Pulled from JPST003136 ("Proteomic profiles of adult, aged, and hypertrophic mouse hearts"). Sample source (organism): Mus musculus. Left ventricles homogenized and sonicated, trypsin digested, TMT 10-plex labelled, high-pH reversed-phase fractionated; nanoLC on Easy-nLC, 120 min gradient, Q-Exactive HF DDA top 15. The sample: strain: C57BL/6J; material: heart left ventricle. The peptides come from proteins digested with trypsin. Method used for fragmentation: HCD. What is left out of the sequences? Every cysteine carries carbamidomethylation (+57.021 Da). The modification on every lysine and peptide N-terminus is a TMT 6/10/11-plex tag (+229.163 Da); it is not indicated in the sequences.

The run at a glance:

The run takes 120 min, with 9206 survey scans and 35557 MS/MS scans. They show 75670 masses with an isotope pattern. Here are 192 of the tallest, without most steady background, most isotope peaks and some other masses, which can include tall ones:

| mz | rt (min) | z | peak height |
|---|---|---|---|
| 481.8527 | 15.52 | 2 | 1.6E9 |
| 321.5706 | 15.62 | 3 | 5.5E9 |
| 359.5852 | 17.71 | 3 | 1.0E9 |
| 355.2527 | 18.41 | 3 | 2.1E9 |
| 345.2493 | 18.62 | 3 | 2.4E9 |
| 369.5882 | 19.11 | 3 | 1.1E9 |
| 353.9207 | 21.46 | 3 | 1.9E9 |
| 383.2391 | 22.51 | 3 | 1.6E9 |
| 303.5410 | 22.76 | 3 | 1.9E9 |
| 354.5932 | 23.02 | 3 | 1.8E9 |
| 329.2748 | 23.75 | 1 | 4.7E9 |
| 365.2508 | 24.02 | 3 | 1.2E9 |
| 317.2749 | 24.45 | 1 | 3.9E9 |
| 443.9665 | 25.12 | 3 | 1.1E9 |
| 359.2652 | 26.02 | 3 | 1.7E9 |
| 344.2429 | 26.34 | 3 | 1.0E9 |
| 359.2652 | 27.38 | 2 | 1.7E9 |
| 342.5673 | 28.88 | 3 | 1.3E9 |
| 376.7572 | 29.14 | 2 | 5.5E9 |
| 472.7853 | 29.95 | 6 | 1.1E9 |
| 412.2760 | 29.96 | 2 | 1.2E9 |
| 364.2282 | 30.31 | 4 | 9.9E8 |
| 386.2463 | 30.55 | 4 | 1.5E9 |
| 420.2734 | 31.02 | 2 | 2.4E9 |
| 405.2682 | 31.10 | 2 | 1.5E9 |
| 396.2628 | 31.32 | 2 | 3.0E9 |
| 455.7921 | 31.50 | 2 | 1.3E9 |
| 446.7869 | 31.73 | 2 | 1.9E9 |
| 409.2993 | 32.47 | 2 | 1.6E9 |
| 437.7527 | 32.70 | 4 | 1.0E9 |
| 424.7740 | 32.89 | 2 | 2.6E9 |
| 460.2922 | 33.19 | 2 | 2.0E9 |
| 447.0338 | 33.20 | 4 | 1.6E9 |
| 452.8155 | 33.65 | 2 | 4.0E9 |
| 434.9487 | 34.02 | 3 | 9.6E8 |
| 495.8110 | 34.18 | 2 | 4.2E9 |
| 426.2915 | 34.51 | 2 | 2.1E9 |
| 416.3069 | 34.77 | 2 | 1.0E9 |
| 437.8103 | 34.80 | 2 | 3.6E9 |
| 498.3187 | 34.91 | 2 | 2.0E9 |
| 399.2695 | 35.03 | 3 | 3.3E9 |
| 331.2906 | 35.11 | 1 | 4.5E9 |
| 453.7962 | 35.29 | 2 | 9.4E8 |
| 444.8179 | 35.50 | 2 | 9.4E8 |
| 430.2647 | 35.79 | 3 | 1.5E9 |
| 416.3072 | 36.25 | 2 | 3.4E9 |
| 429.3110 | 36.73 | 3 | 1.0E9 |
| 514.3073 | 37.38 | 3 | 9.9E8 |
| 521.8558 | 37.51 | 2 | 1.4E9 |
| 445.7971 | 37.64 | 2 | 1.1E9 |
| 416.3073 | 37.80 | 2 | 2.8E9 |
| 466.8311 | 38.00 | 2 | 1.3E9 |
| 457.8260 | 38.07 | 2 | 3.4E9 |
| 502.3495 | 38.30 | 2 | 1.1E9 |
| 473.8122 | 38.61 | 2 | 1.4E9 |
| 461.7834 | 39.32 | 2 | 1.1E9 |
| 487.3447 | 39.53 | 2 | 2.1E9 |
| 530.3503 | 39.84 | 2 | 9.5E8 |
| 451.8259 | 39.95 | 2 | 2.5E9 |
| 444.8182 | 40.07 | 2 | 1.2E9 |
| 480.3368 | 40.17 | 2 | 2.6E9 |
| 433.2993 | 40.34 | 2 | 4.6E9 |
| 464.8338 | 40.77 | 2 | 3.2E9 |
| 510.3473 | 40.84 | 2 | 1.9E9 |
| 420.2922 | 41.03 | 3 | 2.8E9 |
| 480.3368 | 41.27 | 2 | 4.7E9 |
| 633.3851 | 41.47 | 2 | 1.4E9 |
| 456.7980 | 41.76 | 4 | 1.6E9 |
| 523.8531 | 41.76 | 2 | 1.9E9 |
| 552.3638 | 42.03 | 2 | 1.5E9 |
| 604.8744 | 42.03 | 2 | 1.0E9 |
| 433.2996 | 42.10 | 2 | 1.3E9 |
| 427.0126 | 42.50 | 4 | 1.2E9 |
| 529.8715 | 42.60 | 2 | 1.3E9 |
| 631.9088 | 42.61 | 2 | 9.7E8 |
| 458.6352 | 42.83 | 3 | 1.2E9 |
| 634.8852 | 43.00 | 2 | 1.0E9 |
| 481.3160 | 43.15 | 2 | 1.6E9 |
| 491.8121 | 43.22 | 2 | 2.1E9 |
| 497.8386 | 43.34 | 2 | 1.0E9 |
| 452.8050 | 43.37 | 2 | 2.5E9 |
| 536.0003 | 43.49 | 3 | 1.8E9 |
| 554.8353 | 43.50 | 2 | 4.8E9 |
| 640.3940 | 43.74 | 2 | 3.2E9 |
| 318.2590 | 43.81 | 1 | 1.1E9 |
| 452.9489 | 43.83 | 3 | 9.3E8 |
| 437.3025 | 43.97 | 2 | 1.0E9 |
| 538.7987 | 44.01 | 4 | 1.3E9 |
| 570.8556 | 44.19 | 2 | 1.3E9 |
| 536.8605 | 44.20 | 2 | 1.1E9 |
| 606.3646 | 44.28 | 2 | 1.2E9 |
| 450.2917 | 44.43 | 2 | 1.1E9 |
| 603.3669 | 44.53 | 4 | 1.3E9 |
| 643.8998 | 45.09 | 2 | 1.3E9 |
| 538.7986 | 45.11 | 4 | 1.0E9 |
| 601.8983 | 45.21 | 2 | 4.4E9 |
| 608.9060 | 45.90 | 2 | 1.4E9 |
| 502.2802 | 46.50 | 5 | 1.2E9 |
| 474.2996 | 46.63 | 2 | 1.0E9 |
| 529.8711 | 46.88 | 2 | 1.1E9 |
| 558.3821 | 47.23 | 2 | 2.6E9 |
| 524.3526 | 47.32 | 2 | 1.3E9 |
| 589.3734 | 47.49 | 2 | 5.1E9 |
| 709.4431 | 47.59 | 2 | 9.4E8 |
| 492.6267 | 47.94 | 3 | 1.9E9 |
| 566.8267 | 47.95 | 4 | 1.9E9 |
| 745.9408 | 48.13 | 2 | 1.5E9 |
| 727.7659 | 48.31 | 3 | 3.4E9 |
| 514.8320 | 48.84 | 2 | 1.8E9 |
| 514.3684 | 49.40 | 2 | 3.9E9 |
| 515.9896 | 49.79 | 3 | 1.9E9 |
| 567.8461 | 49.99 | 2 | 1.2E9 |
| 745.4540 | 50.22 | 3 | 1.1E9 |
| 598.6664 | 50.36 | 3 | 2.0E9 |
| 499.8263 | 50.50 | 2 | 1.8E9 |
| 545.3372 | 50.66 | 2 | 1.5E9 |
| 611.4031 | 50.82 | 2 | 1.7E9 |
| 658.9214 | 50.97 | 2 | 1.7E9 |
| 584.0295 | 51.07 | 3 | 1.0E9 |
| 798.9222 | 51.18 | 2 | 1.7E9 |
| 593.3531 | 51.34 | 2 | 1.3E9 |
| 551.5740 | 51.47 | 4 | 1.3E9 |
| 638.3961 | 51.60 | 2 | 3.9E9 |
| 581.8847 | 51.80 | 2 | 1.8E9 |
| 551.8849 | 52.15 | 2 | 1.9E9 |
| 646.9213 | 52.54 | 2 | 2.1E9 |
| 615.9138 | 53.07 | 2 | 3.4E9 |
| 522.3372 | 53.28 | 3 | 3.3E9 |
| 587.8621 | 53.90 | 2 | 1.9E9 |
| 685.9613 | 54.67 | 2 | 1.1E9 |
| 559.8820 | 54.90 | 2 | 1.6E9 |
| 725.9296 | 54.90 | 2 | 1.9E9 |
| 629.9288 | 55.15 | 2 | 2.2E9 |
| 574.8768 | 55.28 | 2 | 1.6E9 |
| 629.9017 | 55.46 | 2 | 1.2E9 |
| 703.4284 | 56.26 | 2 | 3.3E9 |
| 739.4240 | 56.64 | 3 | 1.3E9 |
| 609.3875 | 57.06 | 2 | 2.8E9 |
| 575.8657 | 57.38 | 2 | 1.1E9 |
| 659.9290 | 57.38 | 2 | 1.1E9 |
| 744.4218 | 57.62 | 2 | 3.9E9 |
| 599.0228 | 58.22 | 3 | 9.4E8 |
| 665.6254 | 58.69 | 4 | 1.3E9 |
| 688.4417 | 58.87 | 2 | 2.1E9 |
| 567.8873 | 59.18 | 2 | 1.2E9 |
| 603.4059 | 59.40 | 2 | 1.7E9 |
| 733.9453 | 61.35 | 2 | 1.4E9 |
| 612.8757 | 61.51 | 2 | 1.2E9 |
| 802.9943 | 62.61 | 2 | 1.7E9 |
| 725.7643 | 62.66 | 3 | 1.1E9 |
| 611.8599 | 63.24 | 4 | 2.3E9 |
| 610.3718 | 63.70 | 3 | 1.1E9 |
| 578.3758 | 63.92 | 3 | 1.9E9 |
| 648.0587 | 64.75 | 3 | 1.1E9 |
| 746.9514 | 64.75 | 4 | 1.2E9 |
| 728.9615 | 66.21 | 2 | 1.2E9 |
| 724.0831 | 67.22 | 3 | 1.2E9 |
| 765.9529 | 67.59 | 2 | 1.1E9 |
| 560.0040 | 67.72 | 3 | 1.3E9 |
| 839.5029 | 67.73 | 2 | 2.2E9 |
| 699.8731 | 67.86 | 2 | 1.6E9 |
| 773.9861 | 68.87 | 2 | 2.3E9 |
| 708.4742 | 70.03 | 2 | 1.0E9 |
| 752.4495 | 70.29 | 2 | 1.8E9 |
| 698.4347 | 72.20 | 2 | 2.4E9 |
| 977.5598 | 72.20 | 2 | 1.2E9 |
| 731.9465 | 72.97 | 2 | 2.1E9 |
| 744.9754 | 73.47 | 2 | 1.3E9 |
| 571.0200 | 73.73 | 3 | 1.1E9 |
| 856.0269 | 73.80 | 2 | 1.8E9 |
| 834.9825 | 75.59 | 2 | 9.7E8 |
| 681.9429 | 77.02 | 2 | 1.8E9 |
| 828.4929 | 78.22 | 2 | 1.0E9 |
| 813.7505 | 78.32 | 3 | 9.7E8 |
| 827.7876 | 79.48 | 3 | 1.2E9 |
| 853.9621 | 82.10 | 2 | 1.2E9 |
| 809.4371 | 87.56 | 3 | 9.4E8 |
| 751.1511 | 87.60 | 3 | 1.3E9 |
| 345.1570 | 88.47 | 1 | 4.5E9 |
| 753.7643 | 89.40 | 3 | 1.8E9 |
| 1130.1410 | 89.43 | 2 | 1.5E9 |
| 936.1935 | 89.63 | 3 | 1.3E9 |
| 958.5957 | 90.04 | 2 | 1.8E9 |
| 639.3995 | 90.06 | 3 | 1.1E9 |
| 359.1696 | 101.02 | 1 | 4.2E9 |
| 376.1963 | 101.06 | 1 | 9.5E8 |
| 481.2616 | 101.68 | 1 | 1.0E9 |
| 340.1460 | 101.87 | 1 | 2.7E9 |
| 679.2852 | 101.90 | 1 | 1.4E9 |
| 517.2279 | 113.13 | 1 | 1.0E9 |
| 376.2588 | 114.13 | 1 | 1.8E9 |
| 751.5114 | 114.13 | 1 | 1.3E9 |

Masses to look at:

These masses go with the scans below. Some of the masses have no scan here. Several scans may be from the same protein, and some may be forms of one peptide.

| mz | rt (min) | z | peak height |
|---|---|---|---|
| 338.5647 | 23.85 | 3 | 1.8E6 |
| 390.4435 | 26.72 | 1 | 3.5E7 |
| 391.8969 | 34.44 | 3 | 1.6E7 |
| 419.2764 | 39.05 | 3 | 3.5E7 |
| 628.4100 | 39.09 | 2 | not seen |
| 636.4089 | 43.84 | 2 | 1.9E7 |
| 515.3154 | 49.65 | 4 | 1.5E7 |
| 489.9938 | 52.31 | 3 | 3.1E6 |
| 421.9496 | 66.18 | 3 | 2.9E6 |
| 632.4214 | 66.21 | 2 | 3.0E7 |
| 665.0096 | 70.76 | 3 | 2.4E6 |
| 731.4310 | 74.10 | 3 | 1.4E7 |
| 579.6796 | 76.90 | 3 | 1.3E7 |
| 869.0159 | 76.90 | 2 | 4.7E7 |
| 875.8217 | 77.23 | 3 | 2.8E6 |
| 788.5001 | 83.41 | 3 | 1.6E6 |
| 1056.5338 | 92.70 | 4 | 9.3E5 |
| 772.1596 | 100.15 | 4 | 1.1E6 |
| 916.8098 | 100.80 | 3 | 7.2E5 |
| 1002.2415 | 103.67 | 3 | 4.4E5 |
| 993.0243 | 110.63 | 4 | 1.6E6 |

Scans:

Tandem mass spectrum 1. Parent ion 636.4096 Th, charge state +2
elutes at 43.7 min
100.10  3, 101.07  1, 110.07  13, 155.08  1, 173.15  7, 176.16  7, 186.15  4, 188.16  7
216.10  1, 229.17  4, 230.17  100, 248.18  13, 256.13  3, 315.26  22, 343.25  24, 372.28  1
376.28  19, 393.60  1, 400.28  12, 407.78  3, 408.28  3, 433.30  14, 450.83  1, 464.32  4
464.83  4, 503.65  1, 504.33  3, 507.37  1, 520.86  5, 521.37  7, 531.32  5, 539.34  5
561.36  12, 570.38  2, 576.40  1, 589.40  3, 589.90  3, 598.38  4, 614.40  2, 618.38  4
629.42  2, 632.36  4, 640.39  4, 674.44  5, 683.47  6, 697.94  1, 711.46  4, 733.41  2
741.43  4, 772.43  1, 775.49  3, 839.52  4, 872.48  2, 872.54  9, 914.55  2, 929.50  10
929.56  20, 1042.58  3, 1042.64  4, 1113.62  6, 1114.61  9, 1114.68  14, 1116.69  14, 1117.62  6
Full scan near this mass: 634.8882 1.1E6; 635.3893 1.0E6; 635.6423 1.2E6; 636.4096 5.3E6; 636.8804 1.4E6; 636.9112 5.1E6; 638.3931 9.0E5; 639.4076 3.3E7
Best hit: LGPTLQGK [confident]
Source protein: Glycogen debranching enzyme (Agl, F8VPN4)
Assignments:
101.07  immonium Q
230.17  cleaved tag
256.13  GPT internal
315.26  a1
343.25  b1
372.28  a2
376.28  y1
400.28  b2
433.30  y2
561.36  y3
570.38  a4
598.38  b4
674.44  y4
683.47  a5
711.46  b5
775.49  y5
839.52  b6
872.54  y6
929.56  y7

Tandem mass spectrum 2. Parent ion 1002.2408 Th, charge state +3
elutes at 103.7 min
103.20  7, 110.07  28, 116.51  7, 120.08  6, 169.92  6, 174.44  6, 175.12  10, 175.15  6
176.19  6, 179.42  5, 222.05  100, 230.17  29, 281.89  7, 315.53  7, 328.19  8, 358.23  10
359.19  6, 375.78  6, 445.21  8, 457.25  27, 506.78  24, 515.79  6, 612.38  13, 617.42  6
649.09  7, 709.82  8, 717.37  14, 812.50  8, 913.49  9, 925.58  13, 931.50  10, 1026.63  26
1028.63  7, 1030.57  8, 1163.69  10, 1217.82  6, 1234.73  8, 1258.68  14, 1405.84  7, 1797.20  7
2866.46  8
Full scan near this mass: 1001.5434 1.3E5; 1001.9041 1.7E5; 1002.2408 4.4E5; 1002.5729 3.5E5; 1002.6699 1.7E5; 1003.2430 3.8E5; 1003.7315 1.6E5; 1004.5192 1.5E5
Best hit: QTGNSLTVLDVLEGLAHTISLPINLR via the M+1 peak [fairly confident]
Source protein: von Willebrand factor A domain-containing protein 8 (Vwa8, Q8CC88)
Assignments:
110.07  immonium H
175.12  y1
230.17  cleaved tag
328.19  VLD internal
358.23  b1
612.38  y5
717.37  b5
812.50  y7
913.49  b7-H2O
925.58  y8
931.50  b7
1026.63  y9
1030.57  b8
1163.69  y10
1234.73  y11
1258.68  b10

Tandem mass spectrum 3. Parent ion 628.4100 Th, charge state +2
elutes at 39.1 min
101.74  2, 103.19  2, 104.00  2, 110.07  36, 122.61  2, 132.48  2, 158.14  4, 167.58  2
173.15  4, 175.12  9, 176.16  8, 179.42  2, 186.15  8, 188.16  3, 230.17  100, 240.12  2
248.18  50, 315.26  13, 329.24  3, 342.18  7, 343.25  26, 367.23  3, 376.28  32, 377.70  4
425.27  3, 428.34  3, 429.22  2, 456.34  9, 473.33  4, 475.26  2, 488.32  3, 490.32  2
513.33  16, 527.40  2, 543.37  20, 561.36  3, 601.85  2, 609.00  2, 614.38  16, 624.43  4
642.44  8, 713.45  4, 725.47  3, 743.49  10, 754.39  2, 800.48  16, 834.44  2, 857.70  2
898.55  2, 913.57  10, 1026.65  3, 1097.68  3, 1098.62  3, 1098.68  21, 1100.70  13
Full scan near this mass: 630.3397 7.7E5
Best hit: LLSVTHK [confident]
Source protein: von Willebrand factor A domain-containing protein 8 (Vwa8, Q8CC88)
Assignments:
110.07  immonium H
230.17  cleaved tag
315.26  a1
343.25  b1
376.28  y1
428.34  a2
456.34  b2
513.33  y2
543.37  b3
614.38  y3
624.43  b4-H2O
642.44  b4
713.45  y4
725.47  b5-H2O
743.49  b5
800.48  y5
913.57  y6

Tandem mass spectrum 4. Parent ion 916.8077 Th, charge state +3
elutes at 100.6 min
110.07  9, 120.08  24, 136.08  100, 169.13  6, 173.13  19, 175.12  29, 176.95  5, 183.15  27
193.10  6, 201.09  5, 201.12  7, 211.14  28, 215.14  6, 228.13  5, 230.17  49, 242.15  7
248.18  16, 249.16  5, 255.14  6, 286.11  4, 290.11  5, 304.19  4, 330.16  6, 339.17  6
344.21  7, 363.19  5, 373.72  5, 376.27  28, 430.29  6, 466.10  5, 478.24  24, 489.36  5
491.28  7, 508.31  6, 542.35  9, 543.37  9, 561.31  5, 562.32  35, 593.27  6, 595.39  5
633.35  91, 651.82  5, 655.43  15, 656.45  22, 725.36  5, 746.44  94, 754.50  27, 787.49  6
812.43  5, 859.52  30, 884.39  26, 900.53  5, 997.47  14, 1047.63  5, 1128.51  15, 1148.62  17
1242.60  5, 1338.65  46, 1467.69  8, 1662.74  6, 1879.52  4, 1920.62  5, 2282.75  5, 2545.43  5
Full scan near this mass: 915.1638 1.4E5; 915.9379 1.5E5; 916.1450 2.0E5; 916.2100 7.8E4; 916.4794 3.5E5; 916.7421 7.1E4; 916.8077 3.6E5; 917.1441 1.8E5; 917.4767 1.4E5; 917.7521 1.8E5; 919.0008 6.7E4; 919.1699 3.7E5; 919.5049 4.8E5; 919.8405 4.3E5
Best hit: NFAALLGYSIEPIMLYQDMTAR via the M+2 peak [confident]
Source protein: von Willebrand factor A domain-containing protein 8 (Vwa8, Q8CC88)
Assignments:
120.08  immonium F
136.08  immonium Y
173.13  SI-CO internal
175.12  y1
183.15  PI-CO internal
201.12  SI internal
211.14  PI internal
230.17  cleaved tag
330.16  SIE internal
344.21  b1
478.24  y4
491.28  b2
562.32  b3
593.27  y5
633.35  b4
746.44  b5
859.52  b6
884.39  y7
997.47  y8
1128.51  y9
1148.62  b9-H2O
1338.65  y11
1467.69  y12

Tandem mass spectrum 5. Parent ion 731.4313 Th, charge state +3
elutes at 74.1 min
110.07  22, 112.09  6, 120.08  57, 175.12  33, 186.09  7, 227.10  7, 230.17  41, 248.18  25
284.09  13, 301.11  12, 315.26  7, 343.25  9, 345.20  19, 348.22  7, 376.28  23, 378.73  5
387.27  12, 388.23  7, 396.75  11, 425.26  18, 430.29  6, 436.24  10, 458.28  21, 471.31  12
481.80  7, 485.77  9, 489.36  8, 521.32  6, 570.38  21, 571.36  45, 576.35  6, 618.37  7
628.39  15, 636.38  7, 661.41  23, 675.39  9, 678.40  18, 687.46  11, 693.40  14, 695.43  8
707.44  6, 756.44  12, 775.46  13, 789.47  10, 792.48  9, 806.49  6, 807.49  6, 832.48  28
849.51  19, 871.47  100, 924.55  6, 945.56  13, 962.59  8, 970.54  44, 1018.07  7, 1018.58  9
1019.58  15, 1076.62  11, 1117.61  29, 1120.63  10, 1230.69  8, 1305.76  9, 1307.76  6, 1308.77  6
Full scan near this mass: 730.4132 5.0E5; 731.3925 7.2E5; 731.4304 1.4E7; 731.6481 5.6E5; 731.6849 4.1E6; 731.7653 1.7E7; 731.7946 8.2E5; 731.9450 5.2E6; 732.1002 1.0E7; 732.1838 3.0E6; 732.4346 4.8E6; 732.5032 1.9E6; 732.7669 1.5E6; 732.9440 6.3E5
Best hit: DLLGQDVFLIGPPGPLRR [confident]
Source protein: von Willebrand factor A domain-containing protein 8 (Vwa8, Q8CC88)
Assignments:
112.09  immonium R-NH3
120.08  immonium F
175.12  y1
186.09  GQ internal
230.17  cleaved tag
301.11  GQD internal
345.20  b1
348.22  y6++
388.23  y7-NH3++
396.75  y7++
425.26  y8++
430.29  a2
458.28  b2
481.80  y9++
521.32  PGPLR internal
571.36  b3
618.37  PPGPLR internal
628.39  b4
661.41  y12++
678.40  y6-NH3
695.43  y6
756.44  b5
775.46  y7-NH3
792.48  y7
832.48  y8-NH3
849.51  y8
871.47  b6
924.55  y17++
945.56  y9-NH3
962.59  y9
970.54  b7
1117.61  b8
1230.69  b9

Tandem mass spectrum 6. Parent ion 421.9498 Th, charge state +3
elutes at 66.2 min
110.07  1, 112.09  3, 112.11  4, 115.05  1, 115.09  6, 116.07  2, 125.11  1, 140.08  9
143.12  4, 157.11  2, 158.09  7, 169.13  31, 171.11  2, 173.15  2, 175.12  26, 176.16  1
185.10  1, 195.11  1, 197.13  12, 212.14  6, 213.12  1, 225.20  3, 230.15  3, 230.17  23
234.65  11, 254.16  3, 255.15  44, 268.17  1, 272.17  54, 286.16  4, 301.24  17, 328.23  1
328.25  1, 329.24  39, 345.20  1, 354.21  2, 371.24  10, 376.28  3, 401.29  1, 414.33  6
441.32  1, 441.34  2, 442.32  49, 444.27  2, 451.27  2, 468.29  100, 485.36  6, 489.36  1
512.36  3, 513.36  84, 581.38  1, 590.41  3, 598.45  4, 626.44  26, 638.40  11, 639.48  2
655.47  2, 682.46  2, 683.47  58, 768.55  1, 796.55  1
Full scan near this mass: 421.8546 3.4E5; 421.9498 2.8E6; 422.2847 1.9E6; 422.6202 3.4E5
Best hit: VIALGLPVPR [confident]
Source protein: von Willebrand factor A domain-containing protein 8 (Vwa8, Q8CC88)
Assignments:
112.09  immonium R-NH3
143.12  LG-CO internal
157.11  y1-H2O
158.09  y1-NH3
169.13  PV-CO internal
171.11  LG internal
175.12  y1
197.13  PV internal
230.17  cleaved tag
234.65  y4++
254.16  y2-H2O
255.15  y2-NH3
268.17  GLP internal
272.17  y2
301.24  a1
329.24  b1
354.21  y3-NH3
371.24  y3
414.33  a2
442.32  b2
451.27  y4-NH3
468.29  y4
485.36  a3
513.36  b3
581.38  y5
598.45  a4
626.44  b4
638.40  y6
655.47  a5
683.47  b5
768.55  a6
796.55  b6

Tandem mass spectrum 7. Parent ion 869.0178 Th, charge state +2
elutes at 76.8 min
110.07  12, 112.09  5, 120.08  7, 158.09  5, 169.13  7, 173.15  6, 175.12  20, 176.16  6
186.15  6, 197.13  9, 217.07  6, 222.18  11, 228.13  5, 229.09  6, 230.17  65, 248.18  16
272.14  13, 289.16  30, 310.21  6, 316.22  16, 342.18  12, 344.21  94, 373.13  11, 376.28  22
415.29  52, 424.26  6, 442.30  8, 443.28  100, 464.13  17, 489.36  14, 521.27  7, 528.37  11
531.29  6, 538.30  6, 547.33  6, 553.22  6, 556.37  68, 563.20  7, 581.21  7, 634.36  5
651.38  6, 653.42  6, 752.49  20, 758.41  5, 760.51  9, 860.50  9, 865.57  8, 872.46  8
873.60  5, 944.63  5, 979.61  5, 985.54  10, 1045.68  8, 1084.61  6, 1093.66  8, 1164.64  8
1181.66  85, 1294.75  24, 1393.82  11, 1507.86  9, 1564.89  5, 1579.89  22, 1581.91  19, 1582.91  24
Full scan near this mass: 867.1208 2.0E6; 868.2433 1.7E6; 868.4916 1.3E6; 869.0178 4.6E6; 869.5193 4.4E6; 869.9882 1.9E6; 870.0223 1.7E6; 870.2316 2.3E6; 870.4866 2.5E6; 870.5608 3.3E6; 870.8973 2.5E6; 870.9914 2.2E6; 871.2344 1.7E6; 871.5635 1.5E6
Best hit: NVLPVLNNLLENR [confident]
Source protein: von Willebrand factor A domain-containing protein 8 (Vwa8, Q8CC88)
Assignments:
112.09  immonium R-NH3
158.09  y1-NH3
169.13  PV-CO internal
175.12  y1
197.13  PV internal
228.13  LN internal
229.09  NN internal
230.17  cleaved tag
272.14  y2-NH3
289.16  y2
310.21  VLP internal
316.22  a1
342.18  LNN internal
344.21  b1
415.29  a2
424.26  PVLN internal
443.28  b2
528.37  a3
531.29  y4
538.30  PVLNN internal
556.37  b3
651.38  PVLNNL internal
653.42  b4
752.49  b5
758.41  y6
860.50  p-NH3++
865.57  b6
872.46  y7
979.61  b7
985.54  y8
1084.61  y9
1093.66  b8
1164.64  y10-NH3
1181.66  y10
1294.75  y11
1393.82  y12

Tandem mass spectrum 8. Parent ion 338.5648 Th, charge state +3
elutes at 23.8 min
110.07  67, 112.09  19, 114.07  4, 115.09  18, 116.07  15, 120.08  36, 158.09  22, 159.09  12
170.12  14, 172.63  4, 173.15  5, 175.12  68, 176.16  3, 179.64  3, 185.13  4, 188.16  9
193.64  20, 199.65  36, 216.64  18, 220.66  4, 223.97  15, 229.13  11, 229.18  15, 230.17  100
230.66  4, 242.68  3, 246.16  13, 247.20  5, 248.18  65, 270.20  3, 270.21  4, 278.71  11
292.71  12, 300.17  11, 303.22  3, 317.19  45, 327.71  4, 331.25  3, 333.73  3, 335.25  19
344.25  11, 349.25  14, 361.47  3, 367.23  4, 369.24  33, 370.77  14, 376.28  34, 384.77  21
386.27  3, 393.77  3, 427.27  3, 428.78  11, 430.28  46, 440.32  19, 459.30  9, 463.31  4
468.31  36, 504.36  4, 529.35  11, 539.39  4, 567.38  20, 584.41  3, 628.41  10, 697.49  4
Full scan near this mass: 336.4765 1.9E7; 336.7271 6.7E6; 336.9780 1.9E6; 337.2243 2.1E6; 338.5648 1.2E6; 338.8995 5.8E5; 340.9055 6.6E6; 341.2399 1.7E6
Best hit: RVVLAAR [confident]
Source protein: Transmembrane protein 143 (Tmem143, Q8VD26)
Assignments:
112.09  immonium R-NH3
158.09  y1-NH3
175.12  y1
193.64  b1++
229.13  y2-NH3
230.17  cleaved tag
246.16  y2
292.71  b3++
300.17  y3-NH3
317.19  y3
349.25  b4++
384.77  b5++
386.27  b1
430.28  y4
468.31  b2-NH3
529.35  y5
567.38  b3-NH3
584.41  b3
628.41  y6
697.49  b4

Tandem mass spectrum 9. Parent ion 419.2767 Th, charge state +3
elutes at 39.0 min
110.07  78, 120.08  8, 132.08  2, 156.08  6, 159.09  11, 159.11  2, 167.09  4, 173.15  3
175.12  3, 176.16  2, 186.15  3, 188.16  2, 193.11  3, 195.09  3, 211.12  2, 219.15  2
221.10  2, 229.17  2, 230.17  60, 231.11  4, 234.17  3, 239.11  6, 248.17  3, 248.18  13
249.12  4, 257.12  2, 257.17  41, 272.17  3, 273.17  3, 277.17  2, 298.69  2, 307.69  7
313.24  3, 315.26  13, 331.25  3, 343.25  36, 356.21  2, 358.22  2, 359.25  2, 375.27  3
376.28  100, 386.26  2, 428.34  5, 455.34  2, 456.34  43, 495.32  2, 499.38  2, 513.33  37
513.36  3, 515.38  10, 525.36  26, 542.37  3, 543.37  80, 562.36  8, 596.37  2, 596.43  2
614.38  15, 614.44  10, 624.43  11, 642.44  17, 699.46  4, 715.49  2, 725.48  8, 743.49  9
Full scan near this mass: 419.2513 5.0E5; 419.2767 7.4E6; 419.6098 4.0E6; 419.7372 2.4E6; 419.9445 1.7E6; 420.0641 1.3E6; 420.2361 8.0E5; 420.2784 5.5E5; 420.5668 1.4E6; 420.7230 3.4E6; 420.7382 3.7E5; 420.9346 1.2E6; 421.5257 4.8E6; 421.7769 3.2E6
The same neutral mass as scan 3, in a different charge state and at about the same time. Shared peaks include that scan's b1, b2, b3, b4, b5, y1, y2 and y3.
Best hit: LLSVTHK [confident]
Source protein: von Willebrand factor A domain-containing protein 8 (Vwa8, Q8CC88)
Assignments:
110.07  immonium H
211.12  TH-CO internal
221.10  TH-H2O internal
230.17  cleaved tag
239.11  TH internal
257.17  y2++
298.69  y3-H2O++
307.69  y3++
315.26  a1
343.25  b1
359.25  y1-NH3
376.28  y1
428.34  a2
456.34  b2
495.32  y2-H2O
513.33  y2
515.38  a3
525.36  b3-H2O
543.37  b3
596.37  y3-H2O
614.38  y3
614.44  a4
624.43  b4-H2O
642.44  b4
715.49  a5
725.48  b5-H2O
743.49  b5

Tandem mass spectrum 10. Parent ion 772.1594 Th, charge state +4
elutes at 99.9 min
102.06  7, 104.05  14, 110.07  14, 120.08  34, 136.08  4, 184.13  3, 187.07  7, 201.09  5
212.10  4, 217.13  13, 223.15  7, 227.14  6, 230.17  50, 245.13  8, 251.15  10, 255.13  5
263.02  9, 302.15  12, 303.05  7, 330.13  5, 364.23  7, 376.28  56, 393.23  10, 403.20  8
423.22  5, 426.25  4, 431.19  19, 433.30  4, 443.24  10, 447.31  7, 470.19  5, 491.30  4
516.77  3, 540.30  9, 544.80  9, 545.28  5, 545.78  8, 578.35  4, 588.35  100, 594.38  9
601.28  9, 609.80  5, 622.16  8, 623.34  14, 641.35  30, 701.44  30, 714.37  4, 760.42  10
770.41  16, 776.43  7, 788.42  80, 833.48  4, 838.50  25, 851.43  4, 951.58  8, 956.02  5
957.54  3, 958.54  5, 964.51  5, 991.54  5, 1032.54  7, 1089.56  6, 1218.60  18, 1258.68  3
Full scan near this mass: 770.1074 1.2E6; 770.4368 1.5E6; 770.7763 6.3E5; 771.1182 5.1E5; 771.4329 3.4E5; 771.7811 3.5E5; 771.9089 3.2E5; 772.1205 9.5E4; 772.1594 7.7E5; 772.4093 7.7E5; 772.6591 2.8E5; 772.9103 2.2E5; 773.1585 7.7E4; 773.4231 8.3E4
Best hit: YFTFPFGEMALSAEEALIHLPDK via the M+1 peak [confident]
Source protein: Glycogen debranching enzyme (Agl, F8VPN4)
Assignments:
102.06  immonium E
104.05  immonium M
110.07  immonium H
120.08  immonium F
136.08  immonium Y
187.07  GE internal
201.09  AE internal
217.13  FP-CO internal
223.15  IH-CO internal
230.17  cleaved tag
245.13  FP internal
251.15  IH internal
302.15  PFG internal
330.13  AEE internal
364.23  LIH internal
376.28  y1
393.23  b1
403.20  MALS internal
431.19  PFGE internal
491.30  y2
540.30  b2
588.35  y3
623.34  b3-H2O
641.35  b3
701.44  y4
760.42  a4
770.41  b4-H2O
776.43  y12++
788.42  b4
838.50  y5
951.58  y6
1032.54  b6
1089.56  b7
1218.60  b8

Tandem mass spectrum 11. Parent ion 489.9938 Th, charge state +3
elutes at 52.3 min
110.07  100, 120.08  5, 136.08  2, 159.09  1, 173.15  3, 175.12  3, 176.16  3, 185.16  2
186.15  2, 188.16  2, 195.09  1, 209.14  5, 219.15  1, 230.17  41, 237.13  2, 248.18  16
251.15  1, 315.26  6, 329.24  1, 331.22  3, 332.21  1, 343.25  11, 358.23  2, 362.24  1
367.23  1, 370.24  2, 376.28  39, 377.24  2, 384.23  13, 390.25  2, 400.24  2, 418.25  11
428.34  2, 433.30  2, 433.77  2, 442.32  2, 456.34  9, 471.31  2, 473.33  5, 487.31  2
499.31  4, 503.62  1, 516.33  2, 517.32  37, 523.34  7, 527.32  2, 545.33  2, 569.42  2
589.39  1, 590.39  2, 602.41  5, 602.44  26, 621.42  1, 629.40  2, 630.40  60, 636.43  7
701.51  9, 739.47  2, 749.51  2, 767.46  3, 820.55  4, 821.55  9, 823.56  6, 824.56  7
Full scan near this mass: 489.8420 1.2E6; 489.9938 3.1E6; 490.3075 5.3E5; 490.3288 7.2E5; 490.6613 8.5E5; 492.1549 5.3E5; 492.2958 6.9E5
Best hit: TSVLHVLIK [confident]
Source protein: Pyruvate dehydrogenase phosphatase regulatory subunit, mitochondrial (Pdpr, Q7TSQ8)
Assignments:
110.07  immonium H
209.14  HV-CO internal
230.17  cleaved tag
237.13  HV internal
251.15  LH internal
331.22  b1
376.28  y1
384.23  b5++
390.25  a2
400.24  b2-H2O
418.25  b2
433.77  b6++
499.31  b3-H2O
517.32  b3
602.41  a4
602.44  y3
630.40  b4
701.51  y4
739.47  a5
767.46  b5
821.55  y5-NH3

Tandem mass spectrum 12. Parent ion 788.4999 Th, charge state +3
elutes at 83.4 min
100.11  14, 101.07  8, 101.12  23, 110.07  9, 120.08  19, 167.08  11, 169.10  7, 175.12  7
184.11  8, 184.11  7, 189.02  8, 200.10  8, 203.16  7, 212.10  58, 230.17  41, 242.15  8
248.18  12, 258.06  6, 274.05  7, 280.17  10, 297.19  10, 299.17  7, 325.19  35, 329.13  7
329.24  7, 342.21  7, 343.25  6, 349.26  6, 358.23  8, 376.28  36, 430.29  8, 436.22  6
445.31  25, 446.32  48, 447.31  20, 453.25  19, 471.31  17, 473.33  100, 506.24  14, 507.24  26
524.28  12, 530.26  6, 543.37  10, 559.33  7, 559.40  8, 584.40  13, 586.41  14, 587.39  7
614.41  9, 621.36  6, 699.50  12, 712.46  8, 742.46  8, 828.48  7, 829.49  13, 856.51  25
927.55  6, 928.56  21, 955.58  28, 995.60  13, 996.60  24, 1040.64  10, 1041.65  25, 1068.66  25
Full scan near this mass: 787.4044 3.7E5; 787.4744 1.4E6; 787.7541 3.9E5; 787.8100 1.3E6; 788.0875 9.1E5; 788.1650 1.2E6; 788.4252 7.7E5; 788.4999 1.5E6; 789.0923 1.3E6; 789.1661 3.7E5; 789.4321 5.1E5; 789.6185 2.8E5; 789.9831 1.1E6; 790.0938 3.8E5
Best hit: unassigned

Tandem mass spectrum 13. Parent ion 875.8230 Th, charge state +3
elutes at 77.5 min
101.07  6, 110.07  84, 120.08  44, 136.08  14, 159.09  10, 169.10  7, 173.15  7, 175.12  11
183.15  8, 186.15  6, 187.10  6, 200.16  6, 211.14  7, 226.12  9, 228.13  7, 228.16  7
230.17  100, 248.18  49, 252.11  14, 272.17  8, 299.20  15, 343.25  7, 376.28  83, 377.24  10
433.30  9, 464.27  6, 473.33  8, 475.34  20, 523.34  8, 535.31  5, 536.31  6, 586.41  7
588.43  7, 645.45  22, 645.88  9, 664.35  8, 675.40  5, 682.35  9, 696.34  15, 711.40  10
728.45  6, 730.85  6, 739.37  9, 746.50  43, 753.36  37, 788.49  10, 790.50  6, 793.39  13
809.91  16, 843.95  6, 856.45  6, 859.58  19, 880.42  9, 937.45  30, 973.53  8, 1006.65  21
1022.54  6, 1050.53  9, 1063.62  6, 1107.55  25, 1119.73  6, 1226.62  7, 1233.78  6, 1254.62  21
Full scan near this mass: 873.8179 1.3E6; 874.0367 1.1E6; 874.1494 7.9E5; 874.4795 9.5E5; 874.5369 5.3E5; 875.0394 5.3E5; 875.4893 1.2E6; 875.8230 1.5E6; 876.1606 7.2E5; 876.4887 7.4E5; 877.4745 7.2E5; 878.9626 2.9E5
Best hit: FSAEESGIGFHNLFITGLVK via the M+1 peak [confident]
Source protein: Isoform 3 of Titin (Ttn, A2ASS6-3) (or a close relative)
Assignments:
110.07  immonium H
120.08  immonium F
228.13  NL internal
230.17  cleaved tag
252.11  HN internal
376.28  y1
377.24  b1
464.27  b2
475.34  y2
535.31  b3
536.31  b3 isotope
588.43  y3
645.45  y4
664.35  b4
696.34  b11++
746.50  y5
753.36  b12++
793.39  b5
809.91  b13++
859.58  y6
880.42  b6
937.45  b7
1006.65  y7
1022.54  a8
1050.53  b8
1107.55  b9
1119.73  y8
1226.62  a10
1233.78  y9
1254.62  b10

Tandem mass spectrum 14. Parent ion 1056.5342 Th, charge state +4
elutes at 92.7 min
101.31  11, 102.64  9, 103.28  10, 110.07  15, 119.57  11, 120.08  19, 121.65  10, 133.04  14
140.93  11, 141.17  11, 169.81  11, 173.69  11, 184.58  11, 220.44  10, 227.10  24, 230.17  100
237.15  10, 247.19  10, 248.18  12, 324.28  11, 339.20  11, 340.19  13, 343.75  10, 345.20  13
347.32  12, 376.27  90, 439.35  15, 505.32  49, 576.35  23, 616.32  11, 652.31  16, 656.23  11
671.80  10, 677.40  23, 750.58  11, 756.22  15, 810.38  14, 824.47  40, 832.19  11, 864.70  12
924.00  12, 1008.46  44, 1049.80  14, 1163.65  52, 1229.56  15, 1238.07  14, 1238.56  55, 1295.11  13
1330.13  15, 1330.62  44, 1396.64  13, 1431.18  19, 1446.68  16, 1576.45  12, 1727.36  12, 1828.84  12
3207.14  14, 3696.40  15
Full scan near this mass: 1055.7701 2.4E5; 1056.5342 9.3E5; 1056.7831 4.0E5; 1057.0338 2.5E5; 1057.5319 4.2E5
Best hit: DSYGASSPWCDYQLRPNFTIAMVVAPELFTAEK via the M+1 peak [leaning] / DSYGASSPWCDYQLRPN(+0.98)FTIAMVVAPELFTAEK [doubtful]
Source protein: Glycogen debranching enzyme (Agl, F8VPN4)
Assignments for the first candidate:
120.08  immonium F
133.04  immonium C(cam)
230.17  cleaved tag
339.20  y4++
340.19  PEL internal
345.20  b1
376.27  y1
505.32  y2
576.35  y3
652.31  b4
677.40  y4
810.38  b6
824.47  y5
1008.46  b15++
1163.65  y8
1229.56  b19-NH3++
1238.07  b19++
1238.56  b19++ isotope
1330.13  b21++
1330.62  b21++ isotope

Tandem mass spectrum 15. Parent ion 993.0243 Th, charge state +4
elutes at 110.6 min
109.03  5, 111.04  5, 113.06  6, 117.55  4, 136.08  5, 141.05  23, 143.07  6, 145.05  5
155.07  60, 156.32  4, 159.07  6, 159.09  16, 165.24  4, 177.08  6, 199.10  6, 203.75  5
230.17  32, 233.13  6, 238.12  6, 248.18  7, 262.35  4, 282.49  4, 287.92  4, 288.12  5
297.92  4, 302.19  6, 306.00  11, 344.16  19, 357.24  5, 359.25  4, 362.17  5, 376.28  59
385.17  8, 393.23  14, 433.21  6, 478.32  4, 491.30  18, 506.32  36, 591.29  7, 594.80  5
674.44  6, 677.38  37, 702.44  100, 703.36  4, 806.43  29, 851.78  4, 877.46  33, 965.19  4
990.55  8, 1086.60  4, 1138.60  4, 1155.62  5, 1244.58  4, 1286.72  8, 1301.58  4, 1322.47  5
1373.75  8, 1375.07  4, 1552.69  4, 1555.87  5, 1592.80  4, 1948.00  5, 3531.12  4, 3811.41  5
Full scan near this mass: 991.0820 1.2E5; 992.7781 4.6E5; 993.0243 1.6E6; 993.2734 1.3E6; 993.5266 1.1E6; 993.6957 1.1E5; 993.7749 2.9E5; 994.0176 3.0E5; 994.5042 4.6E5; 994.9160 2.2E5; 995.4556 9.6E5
Best hit: YIPVPSAESLSPYTAWISAISDTDALLAEWDK via the M+1 peak [fairly confident]
Source protein: von Willebrand factor A domain-containing protein 8 (Vwa8, Q8CC88)
Assignments:
136.08  immonium Y
159.09  immonium W
230.17  cleaved tag
288.12  SAE internal
344.16  PYT-H2O internal
359.25  y1-NH3
362.17  PYT internal
376.28  y1
385.17  PSAE internal
393.23  b1
433.21  PYTA internal
478.32  a2
491.30  y2
506.32  b2
674.44  a4
677.38  y3
702.44  b4
806.43  y4
877.46  y5
990.55  y6
1086.60  b8
1155.62  b9-H2O
1286.72  b10
1373.75  b11
1592.80  y12

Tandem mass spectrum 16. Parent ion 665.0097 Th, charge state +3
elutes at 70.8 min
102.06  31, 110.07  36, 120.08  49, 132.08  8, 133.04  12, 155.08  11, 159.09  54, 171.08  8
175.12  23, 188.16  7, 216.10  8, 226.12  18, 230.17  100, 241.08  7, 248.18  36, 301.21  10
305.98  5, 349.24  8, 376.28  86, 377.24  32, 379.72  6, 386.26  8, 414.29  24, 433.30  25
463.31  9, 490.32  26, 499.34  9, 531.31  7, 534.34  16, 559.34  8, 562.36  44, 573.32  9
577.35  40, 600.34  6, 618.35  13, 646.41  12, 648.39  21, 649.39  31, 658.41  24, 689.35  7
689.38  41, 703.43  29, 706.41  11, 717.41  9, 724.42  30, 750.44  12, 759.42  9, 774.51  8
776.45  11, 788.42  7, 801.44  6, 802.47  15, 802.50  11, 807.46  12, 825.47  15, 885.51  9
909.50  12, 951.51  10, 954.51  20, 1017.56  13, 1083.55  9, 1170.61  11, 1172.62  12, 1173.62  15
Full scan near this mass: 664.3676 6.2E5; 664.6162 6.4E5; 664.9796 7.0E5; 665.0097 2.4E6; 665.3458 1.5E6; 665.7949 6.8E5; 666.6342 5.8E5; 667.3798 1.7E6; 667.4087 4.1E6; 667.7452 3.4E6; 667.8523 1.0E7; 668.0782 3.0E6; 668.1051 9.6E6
Best hit: FLSFTEECTSWK [confident]
Source protein: von Willebrand factor A domain-containing protein 8 (Vwa8, Q8CC88)
Assignments:
102.06  immonium E
120.08  immonium F
133.04  immonium C(cam)
159.09  immonium W
230.17  cleaved tag
349.24  a1
376.28  y1
377.24  b1
490.32  b2
559.34  b3-H2O
562.36  y2
577.35  b3
649.39  y3
706.41  b4-H2O
724.42  b4
750.44  y4
807.46  b5-H2O
825.47  b5
954.51  b6
1083.55  b7

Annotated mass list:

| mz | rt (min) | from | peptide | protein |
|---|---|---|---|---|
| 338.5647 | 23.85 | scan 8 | RVVLAAR | Tmem143 |
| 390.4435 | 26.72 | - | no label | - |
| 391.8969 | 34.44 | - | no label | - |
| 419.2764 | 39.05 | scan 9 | LLSVTHK | Vwa8 |
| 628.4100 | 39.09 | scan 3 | LLSVTHK | Vwa8 |
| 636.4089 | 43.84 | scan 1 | LGPTLQGK | Agl |
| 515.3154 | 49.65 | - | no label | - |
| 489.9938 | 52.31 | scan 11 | TSVLHVLIK | Pdpr |
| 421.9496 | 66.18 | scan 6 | VIALGLPVPR | Vwa8 |
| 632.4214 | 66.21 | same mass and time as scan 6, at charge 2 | VIALGLPVPR | Vwa8 |
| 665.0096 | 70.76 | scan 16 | FLSFTEECTSWK | Vwa8 |
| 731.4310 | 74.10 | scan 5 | DLLGQDVFLIGPPGPLRR | Vwa8 |
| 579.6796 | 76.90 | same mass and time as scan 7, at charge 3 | NVLPVLNNLLENR | Vwa8 |
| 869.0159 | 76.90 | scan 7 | NVLPVLNNLLENR | Vwa8 |
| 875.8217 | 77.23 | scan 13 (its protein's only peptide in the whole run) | FSAEESGIGFHNLFITGLVK via the M+1 peak | Ttn (or a close relative) (rests on one peptide) |
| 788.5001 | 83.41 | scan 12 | no label | - |
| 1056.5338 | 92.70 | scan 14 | DSYGASSPWCDYQLRPNFTIAMVVAPELFTAEK via the M+1 peak (uncertain) | Agl |
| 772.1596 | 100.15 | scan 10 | YFTFPFGEMALSAEEALIHLPDK via the M+1 peak | Agl |
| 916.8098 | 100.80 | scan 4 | NFAALLGYSIEPIMLYQDMTAR via the M+2 peak | Vwa8 |
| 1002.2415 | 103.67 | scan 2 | QTGNSLTVLDVLEGLAHTISLPINLR via the M+1 peak | Vwa8 |
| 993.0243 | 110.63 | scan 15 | YIPVPSAESLSPYTAWISAISDTDALLAEWDK via the M+1 peak | Vwa8 |

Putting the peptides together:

- Scans 1, 10 and 14: 3 peptides of Glycogen debranching enzyme (Agl, F8VPN4). These scans cover residues 35-42, 429-451 and 1364-1396 of its 1532 residues.
- Scans 2, 3, 4, 5, 6, 7, 9, 15 and 16: 8 peptides of von Willebrand factor A domain-containing protein 8 (Vwa8, Q8CC88). These scans cover residues 99-116, 183-195, 237-246, 458-479, 634-640, 1093-1104, 1244-1269 and 1464-1495 of its 1905 residues.